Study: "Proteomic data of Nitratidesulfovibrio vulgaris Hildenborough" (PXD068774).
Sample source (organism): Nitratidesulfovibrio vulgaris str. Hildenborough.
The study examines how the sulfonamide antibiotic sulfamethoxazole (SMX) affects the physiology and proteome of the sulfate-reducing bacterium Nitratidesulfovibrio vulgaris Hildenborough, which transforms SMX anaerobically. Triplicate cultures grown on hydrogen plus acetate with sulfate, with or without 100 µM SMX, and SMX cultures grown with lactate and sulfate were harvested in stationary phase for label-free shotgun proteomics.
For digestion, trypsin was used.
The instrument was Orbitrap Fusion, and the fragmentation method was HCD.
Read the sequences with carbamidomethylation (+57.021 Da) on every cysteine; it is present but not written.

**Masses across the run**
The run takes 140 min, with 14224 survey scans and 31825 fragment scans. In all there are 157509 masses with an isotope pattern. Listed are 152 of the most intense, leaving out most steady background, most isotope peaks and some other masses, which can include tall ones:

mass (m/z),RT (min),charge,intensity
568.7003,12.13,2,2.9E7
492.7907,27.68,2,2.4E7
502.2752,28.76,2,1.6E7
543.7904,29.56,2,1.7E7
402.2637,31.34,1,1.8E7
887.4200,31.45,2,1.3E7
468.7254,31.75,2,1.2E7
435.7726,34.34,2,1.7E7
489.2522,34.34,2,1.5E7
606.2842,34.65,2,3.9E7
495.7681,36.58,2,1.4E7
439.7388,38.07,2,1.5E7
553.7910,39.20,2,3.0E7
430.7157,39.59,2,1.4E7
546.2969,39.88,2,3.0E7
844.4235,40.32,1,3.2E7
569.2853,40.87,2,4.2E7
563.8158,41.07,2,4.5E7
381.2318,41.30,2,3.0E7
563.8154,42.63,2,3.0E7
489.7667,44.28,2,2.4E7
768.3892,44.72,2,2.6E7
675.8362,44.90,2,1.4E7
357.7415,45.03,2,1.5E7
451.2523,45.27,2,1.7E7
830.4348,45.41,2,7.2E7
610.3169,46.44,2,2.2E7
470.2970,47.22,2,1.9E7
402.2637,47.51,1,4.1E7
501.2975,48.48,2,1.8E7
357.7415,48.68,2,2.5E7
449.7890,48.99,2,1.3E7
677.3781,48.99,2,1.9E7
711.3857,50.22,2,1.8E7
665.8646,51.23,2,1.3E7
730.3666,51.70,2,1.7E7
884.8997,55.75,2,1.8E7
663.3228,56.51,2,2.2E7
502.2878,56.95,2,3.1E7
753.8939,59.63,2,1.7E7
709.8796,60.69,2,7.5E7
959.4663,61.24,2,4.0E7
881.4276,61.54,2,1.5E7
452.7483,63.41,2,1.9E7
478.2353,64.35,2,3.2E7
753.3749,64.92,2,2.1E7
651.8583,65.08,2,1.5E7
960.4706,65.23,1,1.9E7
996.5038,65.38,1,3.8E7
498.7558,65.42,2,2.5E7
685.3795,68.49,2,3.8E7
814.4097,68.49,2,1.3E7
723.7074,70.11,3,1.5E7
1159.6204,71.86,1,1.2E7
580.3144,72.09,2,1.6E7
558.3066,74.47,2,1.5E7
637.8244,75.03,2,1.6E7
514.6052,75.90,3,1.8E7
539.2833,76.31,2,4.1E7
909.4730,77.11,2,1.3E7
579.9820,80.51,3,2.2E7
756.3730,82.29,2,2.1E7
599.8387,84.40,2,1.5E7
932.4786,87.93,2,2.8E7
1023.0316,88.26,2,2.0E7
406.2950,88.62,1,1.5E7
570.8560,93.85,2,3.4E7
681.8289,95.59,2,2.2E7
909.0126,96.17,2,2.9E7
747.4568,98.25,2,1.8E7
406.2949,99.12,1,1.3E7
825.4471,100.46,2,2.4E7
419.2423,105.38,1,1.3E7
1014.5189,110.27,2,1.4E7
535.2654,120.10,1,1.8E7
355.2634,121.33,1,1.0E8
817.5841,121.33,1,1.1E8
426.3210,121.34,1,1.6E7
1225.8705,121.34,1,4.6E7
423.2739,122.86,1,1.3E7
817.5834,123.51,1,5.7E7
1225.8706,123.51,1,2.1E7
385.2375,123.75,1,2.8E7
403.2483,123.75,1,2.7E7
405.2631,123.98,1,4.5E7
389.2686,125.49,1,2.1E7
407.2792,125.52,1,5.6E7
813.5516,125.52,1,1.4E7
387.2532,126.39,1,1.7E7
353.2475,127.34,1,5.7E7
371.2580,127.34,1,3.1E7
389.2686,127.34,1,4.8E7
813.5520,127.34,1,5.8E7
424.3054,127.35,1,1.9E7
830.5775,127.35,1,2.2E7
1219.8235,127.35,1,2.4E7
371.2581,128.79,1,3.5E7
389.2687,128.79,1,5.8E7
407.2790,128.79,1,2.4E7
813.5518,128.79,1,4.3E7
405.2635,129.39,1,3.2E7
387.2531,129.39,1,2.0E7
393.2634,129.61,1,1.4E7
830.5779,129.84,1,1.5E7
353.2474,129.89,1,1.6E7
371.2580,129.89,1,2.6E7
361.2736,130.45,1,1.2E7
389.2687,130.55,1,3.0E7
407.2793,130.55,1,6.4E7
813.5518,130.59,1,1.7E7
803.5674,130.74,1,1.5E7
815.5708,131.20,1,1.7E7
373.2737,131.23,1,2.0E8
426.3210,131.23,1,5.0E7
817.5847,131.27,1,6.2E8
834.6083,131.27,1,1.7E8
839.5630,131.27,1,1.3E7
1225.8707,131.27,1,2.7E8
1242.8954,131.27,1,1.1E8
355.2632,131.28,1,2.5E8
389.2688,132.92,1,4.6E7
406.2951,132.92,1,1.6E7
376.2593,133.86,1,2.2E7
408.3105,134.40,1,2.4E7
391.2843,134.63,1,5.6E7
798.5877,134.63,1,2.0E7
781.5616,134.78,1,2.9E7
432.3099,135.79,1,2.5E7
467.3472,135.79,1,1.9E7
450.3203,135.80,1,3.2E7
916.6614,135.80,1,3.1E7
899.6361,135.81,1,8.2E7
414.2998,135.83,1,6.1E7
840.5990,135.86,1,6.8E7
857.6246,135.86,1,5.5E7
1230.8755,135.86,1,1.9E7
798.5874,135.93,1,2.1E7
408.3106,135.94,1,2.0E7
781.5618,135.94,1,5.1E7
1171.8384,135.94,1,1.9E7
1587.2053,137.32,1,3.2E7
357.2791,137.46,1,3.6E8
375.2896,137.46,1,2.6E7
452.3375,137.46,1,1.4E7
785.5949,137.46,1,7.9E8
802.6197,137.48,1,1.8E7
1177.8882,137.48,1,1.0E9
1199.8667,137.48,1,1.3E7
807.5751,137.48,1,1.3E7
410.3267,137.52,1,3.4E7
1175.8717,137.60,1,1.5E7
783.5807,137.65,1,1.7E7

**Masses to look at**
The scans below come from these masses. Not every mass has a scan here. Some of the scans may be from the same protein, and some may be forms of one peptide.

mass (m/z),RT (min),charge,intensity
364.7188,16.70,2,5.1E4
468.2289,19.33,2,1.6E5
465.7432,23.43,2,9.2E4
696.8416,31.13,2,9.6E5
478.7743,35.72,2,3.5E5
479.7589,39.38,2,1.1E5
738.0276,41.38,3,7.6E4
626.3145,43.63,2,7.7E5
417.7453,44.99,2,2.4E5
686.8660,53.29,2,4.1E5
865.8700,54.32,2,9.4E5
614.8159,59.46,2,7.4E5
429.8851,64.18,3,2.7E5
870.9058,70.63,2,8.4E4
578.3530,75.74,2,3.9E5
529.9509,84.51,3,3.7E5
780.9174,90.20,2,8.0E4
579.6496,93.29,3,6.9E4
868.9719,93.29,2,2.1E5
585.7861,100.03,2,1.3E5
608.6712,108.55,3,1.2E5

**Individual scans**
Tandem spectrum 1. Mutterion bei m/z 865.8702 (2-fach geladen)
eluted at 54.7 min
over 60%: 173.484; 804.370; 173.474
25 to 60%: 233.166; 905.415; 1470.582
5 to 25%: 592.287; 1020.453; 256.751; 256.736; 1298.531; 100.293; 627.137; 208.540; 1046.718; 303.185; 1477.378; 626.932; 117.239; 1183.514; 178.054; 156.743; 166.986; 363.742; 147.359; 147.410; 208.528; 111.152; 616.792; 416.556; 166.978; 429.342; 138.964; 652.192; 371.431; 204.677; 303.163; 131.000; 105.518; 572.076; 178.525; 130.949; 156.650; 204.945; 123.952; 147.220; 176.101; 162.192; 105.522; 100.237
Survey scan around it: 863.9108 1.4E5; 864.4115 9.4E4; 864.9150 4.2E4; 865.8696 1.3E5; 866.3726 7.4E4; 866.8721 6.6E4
Ranked matches:
  IFGDDYDTPDGTCVR 99%
Fragment ions: 592.287 (y5), 804.370 (y7), 905.415 (y8), 1020.453 (y9), 1183.514 (y10), 1298.531 (y11), 1470.582 (y13), 233.166 (a2)

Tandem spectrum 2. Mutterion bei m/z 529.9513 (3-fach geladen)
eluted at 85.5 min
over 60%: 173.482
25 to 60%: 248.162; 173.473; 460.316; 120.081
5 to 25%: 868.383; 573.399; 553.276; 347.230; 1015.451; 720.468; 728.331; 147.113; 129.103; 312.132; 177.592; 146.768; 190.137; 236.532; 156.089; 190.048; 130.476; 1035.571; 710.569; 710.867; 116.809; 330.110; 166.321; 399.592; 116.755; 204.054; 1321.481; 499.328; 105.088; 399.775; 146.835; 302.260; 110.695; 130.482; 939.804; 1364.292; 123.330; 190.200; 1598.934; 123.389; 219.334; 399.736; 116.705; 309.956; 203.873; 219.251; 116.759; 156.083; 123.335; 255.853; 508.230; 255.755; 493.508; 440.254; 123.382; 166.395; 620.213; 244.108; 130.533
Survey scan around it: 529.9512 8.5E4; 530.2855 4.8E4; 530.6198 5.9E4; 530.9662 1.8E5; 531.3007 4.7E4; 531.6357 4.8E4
Ranked matches:
  LSSHQGEEFILVTK 99%
Fragment ions: 147.113 (y1), 248.162 (y2), 347.230 (y3), 460.316 (y4), 573.399 (y5), 720.468 (y6), 1035.571 (y9), 553.276 (b5), 868.383 (b8), 1015.451 (b9), 508.230 (b9^2+), 129.103 (y1-18), 312.132 (int SSH), 120.081 (imm F)

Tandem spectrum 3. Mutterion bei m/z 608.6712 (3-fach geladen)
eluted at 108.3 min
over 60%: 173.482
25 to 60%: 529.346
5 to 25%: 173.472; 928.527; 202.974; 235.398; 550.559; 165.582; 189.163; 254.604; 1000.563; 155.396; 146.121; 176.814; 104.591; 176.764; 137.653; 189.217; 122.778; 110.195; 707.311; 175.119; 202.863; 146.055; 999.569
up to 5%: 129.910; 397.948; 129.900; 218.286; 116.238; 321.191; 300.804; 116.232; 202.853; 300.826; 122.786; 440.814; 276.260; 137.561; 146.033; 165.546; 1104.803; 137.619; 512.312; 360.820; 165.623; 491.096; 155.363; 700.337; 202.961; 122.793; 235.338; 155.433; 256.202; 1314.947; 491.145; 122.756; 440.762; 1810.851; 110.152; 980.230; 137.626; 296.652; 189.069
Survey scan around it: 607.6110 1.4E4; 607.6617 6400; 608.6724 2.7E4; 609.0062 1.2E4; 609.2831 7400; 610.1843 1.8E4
Ranked matches: not identified

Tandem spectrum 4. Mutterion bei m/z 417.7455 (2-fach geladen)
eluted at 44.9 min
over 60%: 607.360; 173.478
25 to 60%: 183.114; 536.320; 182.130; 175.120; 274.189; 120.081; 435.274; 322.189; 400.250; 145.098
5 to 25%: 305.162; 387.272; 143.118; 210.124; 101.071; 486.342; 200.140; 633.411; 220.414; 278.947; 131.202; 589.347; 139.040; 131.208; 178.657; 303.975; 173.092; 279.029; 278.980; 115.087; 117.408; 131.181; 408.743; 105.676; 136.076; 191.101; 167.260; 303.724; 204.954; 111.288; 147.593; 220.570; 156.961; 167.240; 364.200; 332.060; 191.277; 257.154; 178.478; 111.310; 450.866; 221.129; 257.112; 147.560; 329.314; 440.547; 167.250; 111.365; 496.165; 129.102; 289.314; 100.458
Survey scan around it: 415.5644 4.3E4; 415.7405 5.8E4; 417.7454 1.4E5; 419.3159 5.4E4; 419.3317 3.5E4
Ranked matches:
  QVATLFR 99%
Fragment ions: 175.120 (y1), 322.189 (y2), 435.274 (y3), 536.320 (y4), 607.360 (y5), 305.162 (y2-17), 589.347 (y5-18), 210.124 (b2-18), 101.071 (a1), 200.140 (a2), 408.743 (prec-18^2+), 120.081 (imm F)

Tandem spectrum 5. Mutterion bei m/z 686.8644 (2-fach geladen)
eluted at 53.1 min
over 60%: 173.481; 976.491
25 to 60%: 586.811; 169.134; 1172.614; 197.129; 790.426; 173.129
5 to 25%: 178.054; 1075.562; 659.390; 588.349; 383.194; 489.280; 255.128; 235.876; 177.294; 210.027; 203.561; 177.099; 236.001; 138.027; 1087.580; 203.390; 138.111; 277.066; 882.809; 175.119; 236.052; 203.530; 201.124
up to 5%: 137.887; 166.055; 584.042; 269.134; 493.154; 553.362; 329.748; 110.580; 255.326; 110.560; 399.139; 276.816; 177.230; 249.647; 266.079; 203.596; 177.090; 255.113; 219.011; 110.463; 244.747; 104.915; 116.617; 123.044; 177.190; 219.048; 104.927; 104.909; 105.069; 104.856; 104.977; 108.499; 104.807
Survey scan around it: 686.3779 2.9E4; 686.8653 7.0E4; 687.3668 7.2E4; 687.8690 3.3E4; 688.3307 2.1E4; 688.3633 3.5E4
Ranked matches:
  TVPVGEMAVNISR 99%
Fragment ions: 175.119 (y1), 489.280 (y4), 588.349 (y5), 659.390 (y6), 790.426 (y7), 976.491 (y9), 1075.562 (y10), 1172.614 (y11), 586.811 (y11^2+), 201.124 (b2), 173.129 (a2), 169.134 (int VP-28), 197.129 (int VP), 383.194 (int PVGE)

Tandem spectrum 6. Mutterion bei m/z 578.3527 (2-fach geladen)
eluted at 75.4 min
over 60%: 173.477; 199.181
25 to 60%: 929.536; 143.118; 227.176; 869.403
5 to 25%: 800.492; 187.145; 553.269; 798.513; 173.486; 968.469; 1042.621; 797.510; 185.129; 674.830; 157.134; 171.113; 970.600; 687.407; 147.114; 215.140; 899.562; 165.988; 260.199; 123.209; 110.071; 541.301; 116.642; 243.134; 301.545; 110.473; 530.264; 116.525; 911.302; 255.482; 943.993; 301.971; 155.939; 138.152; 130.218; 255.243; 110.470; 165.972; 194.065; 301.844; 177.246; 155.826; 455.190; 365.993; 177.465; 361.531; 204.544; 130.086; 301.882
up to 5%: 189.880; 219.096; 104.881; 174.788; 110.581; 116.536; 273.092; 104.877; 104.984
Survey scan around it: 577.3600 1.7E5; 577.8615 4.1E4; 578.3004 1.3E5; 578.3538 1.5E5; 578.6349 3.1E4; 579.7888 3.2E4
Ranked matches:
  ILELEQAVIK 99%
Fragment ions: 147.114 (y1), 260.199 (y2), 687.407 (y6), 800.492 (y7), 929.536 (y8), 1042.621 (y9), 227.176 (b2), 130.086 (y1-17), 199.181 (a2)

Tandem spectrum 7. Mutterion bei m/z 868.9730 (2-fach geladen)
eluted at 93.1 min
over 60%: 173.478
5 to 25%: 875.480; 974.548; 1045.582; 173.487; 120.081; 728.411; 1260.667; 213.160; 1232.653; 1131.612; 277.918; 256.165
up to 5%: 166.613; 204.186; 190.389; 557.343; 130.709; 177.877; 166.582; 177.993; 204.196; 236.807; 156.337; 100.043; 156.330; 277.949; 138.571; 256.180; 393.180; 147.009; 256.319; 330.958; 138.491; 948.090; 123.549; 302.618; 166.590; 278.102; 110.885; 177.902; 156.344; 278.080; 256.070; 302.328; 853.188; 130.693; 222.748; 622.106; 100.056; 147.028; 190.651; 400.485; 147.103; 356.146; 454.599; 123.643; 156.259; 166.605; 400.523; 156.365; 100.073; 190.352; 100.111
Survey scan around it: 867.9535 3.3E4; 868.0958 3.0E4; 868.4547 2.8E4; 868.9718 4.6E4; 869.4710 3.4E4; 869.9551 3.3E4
Ranked matches:
  LVFSSSAAVFGNPLTAR 90%
Fragment ions: 557.343 (y5), 728.411 (y7), 875.480 (y8), 974.548 (y9), 1045.582 (y10), 213.160 (b2), 120.081 (imm F)

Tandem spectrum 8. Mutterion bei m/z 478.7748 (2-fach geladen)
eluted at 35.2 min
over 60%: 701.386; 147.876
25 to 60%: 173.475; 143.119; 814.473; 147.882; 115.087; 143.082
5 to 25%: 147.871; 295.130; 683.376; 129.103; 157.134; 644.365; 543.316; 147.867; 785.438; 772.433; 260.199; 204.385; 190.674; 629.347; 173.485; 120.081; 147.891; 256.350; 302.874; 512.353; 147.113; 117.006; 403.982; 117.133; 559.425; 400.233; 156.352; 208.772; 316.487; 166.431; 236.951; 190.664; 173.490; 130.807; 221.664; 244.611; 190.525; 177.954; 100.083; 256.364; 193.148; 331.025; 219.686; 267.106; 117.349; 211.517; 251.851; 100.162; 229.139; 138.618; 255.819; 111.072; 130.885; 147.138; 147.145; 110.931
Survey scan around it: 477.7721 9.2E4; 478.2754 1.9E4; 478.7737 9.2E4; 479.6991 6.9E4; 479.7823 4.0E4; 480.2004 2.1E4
Ranked matches:
  AALGTGPELK 99%
Fragment ions: 147.113 (y1), 260.199 (y2), 543.316 (y5), 644.365 (y6), 701.386 (y7), 814.473 (y8), 143.082 (b2), 129.103 (y1-18), 683.376 (y7-18), 115.087 (a2)

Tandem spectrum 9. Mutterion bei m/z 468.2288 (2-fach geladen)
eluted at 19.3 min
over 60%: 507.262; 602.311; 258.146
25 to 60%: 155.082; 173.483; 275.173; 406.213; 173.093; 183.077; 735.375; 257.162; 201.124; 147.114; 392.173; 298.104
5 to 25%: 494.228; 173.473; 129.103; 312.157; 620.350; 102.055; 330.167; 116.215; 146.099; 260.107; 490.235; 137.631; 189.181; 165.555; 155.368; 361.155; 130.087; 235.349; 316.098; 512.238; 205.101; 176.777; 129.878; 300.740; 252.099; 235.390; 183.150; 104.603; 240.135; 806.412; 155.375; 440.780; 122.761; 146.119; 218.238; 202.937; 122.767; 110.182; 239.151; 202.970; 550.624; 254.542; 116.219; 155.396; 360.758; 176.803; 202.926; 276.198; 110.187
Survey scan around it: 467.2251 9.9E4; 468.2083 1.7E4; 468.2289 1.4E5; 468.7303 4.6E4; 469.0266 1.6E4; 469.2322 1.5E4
Ranked matches:
  EADLTMQK 99%
Fragment ions: 147.114 (y1), 275.173 (y2), 406.213 (y3), 507.262 (y4), 620.350 (y5), 735.375 (y6), 806.412 (y7), 129.103 (y1-18), 130.087 (y1-17), 257.162 (y2-18), 258.146 (y2-17), 490.235 (y4-17), 183.077 (b2-18), 298.104 (b3-18), 512.238 (b5-18), 102.055 (a1), 173.093 (a2), 260.107 (int MQ), 312.157 (int DLT-18), 330.167 (int DLT), 361.155 (int TMQ)

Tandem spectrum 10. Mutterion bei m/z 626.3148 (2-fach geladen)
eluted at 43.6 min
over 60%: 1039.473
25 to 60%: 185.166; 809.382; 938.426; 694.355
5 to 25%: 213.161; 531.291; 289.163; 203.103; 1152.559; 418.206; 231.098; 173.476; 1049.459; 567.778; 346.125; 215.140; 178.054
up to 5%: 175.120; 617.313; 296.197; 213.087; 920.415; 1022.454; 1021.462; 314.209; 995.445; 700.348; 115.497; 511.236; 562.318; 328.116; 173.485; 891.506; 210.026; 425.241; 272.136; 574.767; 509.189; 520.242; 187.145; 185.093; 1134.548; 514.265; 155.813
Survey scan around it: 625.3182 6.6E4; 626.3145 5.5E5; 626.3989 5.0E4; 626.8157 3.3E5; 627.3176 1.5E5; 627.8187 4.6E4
Ranked matches:
  VLTEDYLENR 99%
Fragment ions: 175.120 (y1), 289.163 (y2), 418.206 (y3), 531.291 (y4), 694.355 (y5), 809.382 (y6), 938.426 (y7), 1039.473 (y8), 520.242 (y8^2+), 1152.559 (y9), 213.161 (b2), 314.209 (b3), 272.136 (y2-17), 514.265 (y4-17), 920.415 (y7-18), 1021.462 (y8-18), 1022.454 (y8-17), 511.236 (y8-18^2+), 1134.548 (y9-18), 567.778 (y9-18^2+), 296.197 (b3-18), 425.241 (b4-18), 185.166 (a2), 617.313 (prec-18^2+), 187.145 (int LT-28), 203.103 (int TE-28), 213.087 (int TE-18), 215.140 (int LT), 231.098 (int TE), 328.116 (int TED-18), 346.125 (int TED), 509.189 (int TEDY)

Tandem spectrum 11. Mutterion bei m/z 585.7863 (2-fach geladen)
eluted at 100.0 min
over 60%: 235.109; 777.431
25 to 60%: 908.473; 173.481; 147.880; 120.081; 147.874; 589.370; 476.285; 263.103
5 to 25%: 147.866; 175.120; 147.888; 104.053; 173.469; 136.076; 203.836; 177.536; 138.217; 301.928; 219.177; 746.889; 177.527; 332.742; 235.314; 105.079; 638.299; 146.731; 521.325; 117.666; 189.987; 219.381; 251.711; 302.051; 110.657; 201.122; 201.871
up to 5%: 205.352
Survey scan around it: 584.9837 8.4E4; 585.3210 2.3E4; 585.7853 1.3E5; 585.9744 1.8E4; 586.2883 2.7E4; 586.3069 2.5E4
Ranked matches:
  DFMGMISTLR 99%
Fragment ions: 175.120 (y1), 476.285 (y4), 589.370 (y5), 777.431 (y7), 908.473 (y8), 263.103 (b2), 235.109 (a2), 201.122 (int IS), 104.053 (imm M), 120.081 (imm F)

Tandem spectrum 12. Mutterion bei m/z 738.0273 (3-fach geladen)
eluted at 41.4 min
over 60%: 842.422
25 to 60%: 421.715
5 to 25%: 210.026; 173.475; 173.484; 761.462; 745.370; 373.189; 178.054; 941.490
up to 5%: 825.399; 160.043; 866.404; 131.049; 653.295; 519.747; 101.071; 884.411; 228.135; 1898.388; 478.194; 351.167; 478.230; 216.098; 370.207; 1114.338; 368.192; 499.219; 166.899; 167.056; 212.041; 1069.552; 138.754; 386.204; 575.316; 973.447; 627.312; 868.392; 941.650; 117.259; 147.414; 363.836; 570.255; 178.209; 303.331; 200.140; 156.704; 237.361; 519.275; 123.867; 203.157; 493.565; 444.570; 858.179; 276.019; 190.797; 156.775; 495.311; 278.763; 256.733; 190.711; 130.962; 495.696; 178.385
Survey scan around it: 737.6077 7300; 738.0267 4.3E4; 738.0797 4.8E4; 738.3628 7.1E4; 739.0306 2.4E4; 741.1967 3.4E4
Ranked matches:
  QVSAPSGEQATSQVPPEVMNR 90%
Fragment ions: 519.275 (y4), 745.370 (y6), 373.189 (y6^2+), 842.422 (y7), 421.715 (y7^2+), 941.490 (y8), 1069.552 (y9), 228.135 (b2), 386.204 (b4), 627.312 (b7), 884.411 (b9), 825.399 (y7-17), 368.192 (b4-18), 866.404 (b9-18), 101.071 (a1), 200.140 (a2), 216.098 (int SQ), 499.219 (int PSGEQ), 570.255 (int PSGEQA)

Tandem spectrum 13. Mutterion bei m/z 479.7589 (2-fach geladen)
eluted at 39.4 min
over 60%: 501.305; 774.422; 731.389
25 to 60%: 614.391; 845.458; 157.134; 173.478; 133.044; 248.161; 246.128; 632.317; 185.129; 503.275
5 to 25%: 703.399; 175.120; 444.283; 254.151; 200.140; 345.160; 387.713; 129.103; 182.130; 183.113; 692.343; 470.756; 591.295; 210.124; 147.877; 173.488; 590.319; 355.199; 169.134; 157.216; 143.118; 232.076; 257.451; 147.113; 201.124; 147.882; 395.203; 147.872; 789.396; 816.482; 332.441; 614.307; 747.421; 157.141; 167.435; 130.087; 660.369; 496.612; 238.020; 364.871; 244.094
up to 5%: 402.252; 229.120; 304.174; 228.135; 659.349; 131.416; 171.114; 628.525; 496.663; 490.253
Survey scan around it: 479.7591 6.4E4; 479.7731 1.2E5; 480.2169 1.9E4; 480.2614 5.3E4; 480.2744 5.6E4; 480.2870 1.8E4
Ranked matches:
  QVVEAAWR 95%
Fragment ions: 175.120 (y1), 503.275 (y4), 632.317 (y5), 731.389 (y6), 228.135 (b2), 614.307 (y5-18), 210.124 (b2-18), 200.140 (a2), 470.756 (prec-18^2+)
Likely also present: LACIGPVTK/2 at m/z 479.77, with 147.113 (y1), 185.129 (b2), 248.161 (y2), 345.160 (b3), 444.283 (y4), 501.305 (y5), 614.391 (y6), 774.422 (y7), 845.458 (y8)

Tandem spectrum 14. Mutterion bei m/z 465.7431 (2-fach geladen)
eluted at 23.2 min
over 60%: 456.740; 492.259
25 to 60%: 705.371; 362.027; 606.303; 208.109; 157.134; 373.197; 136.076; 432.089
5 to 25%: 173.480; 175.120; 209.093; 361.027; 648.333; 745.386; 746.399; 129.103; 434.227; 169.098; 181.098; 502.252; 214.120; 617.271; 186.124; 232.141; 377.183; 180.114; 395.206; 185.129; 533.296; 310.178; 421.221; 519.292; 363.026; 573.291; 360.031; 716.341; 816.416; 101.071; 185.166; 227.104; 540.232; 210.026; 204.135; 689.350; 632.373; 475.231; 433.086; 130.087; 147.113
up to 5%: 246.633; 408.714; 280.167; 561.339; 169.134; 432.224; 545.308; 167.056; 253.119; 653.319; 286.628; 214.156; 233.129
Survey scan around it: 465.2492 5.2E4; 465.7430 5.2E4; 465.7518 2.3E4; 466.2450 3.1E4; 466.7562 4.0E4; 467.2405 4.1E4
Ranked matches:
  QPVNPYGR 99%
Fragment ions: 175.120 (y1), 232.141 (y2), 395.206 (y3), 492.259 (y4), 246.633 (y4^2+), 606.303 (y5), 705.371 (y6), 475.231 (y4-17), 208.109 (b2-18), 209.093 (b2-17), 421.221 (b4-18), 101.071 (a1), 456.740 (prec-18^2+), 186.124 (int VN-28), 214.120 (int VN), 136.076 (imm Y)

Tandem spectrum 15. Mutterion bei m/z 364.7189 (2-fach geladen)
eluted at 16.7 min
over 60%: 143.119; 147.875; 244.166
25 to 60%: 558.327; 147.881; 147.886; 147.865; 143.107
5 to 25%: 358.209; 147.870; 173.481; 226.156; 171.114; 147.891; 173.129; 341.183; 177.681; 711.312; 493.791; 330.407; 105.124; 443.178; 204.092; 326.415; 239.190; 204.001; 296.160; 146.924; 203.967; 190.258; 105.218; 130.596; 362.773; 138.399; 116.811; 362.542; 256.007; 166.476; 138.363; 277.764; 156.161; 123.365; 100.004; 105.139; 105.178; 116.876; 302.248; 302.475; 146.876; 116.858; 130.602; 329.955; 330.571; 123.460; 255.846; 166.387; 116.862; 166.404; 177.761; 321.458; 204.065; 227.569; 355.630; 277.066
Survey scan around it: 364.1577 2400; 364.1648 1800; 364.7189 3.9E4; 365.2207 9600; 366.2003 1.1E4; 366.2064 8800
Ranked matches: no peptide assigned

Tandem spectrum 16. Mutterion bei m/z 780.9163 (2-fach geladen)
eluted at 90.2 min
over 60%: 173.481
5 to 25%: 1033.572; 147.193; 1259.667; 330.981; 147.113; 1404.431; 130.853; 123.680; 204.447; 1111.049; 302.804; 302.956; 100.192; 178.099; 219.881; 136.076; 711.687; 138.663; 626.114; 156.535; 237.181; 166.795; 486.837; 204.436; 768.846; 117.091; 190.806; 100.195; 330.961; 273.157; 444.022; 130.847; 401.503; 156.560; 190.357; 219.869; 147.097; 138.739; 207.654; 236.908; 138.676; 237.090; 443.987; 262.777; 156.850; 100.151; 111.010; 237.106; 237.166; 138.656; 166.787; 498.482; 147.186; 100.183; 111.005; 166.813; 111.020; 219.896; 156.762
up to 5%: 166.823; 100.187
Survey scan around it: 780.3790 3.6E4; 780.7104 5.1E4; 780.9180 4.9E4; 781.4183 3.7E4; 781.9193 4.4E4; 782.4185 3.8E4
Ranked matches: no confident match

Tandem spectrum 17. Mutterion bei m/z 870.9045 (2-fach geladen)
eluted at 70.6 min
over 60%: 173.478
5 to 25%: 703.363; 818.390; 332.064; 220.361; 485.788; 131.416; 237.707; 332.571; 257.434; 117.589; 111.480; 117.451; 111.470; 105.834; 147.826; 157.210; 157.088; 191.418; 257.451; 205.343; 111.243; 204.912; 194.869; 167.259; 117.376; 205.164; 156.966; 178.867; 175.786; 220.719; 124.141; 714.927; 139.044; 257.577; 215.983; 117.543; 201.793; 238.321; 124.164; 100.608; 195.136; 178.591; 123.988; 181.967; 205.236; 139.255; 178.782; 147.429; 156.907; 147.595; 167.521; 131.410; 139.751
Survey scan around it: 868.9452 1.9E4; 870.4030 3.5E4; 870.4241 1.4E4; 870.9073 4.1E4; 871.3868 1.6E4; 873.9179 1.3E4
Ranked matches: unassigned

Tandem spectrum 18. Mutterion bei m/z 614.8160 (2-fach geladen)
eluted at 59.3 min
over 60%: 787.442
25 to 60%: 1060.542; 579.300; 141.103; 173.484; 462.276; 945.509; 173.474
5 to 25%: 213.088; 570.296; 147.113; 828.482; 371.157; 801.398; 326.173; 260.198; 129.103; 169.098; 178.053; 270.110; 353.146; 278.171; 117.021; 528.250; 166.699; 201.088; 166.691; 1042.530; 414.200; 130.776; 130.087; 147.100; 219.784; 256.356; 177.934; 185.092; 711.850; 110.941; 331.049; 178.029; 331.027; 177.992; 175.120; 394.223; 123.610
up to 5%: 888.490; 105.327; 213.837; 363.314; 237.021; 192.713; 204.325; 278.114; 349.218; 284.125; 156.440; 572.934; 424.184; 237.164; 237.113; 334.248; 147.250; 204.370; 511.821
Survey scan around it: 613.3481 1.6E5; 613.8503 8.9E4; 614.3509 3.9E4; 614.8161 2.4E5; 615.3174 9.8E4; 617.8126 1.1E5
Ranked matches:
  APDGTPLDAMIK 99%
Fragment ions: 147.113 (y1), 260.198 (y2), 462.276 (y4), 787.442 (y7), 394.223 (y7^2+), 888.490 (y8), 945.509 (y9), 1060.542 (y10), 579.300 (y11^2+), 169.098 (b2), 284.125 (b3), 129.103 (y1-18), 130.087 (y1-17), 1042.530 (y10-18), 570.296 (y11-18^2+), 424.184 (b5-18), 141.103 (a2), 185.092 (int PD-28), 213.088 (int PD), 270.110 (int PDG), 326.173 (int PLD), 371.157 (int PDGT), 528.250 (int PLDAM)

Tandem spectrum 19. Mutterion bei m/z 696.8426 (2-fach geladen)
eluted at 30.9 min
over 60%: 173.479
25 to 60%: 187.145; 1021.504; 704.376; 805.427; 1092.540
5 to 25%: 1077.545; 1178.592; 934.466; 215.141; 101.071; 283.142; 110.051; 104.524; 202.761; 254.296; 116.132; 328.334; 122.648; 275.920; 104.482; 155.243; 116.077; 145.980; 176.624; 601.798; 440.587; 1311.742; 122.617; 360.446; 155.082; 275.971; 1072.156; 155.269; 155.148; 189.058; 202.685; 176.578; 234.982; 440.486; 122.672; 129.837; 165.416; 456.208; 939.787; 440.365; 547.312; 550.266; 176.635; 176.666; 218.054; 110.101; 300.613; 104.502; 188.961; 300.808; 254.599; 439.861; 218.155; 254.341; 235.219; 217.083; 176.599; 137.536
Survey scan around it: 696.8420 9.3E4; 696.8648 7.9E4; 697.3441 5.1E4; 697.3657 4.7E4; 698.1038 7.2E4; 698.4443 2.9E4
Ranked matches:
  ATQASETPEGFVR 90%
Fragment ions: 704.376 (y6), 805.427 (y7), 934.466 (y8), 1021.504 (y9), 1092.540 (y10), 601.798 (y11-18^2+), 155.082 (b2-18), 283.142 (b3-18), 101.071 (imm Q)

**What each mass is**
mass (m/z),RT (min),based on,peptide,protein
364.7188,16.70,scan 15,unknown,-
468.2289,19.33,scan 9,EADLTMQK,DNA-binding protein (Q726P0)
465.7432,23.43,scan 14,QPVNPYGR,galE
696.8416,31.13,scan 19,ATQASETPEGFVR,TPR domain protein (Q728M4)
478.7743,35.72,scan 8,AALGTGPELK,galE
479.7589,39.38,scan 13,QVVEAAWR,galE
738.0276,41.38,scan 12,QVSAPSGEQATSQVPPEVMNR,TPR domain protein (Q728M4)
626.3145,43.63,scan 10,VLTEDYLENR,Uncharacterized protein (Q72F08)
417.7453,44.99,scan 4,QVATLFR,Uncharacterized protein (Q72F08)
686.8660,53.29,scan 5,TVPVGEMAVNISR,Uncharacterized protein (Q72F08)
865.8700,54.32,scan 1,IFGDDYDTPDGTCVR,galE
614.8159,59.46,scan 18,APDGTPLDAMIK,TPR domain protein (Q728M4)
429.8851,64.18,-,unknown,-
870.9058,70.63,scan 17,unknown,-
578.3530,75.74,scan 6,ILELEQAVIK,TPR domain protein (Q728M4)
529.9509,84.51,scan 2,LSSHQGEEFILVTK,DNA-binding protein (Q726P0)
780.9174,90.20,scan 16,unknown,-
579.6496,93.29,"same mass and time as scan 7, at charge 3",LVFSSSAAVFGNPLTAR,galE
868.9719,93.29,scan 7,LVFSSSAAVFGNPLTAR,galE
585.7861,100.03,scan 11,DFMGMISTLR,Uncharacterized protein (Q72F08)
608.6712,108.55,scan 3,unknown,-

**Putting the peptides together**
- Scans 1, 7, 8, 13 and 14: 5 peptides of UDP-glucose 4-epimerase (galE, Q72CC3). These scans cover residues 118-134, 142-149, 203-227 and 267-274 of its 331 residues.
- Scans 2 and 9: 2 peptides of DNA-binding protein (DVU_3066, Q726P0). These scans cover residues 82-89 and 128-141 of its 189 residues.
- Scans 4, 5, 10 and 11: 4 peptides of Uncharacterized protein (DVU_0410, Q72F08). These scans cover residues 26-35, 70-82, 97-103 and 123-132 of its 201 residues.
- Scans 6, 12, 18 and 19: 4 peptides of TPR domain protein (DVU_2579, Q728M4). These scans cover residues 5-17, 54-84 and 193-204 of its 209 residues.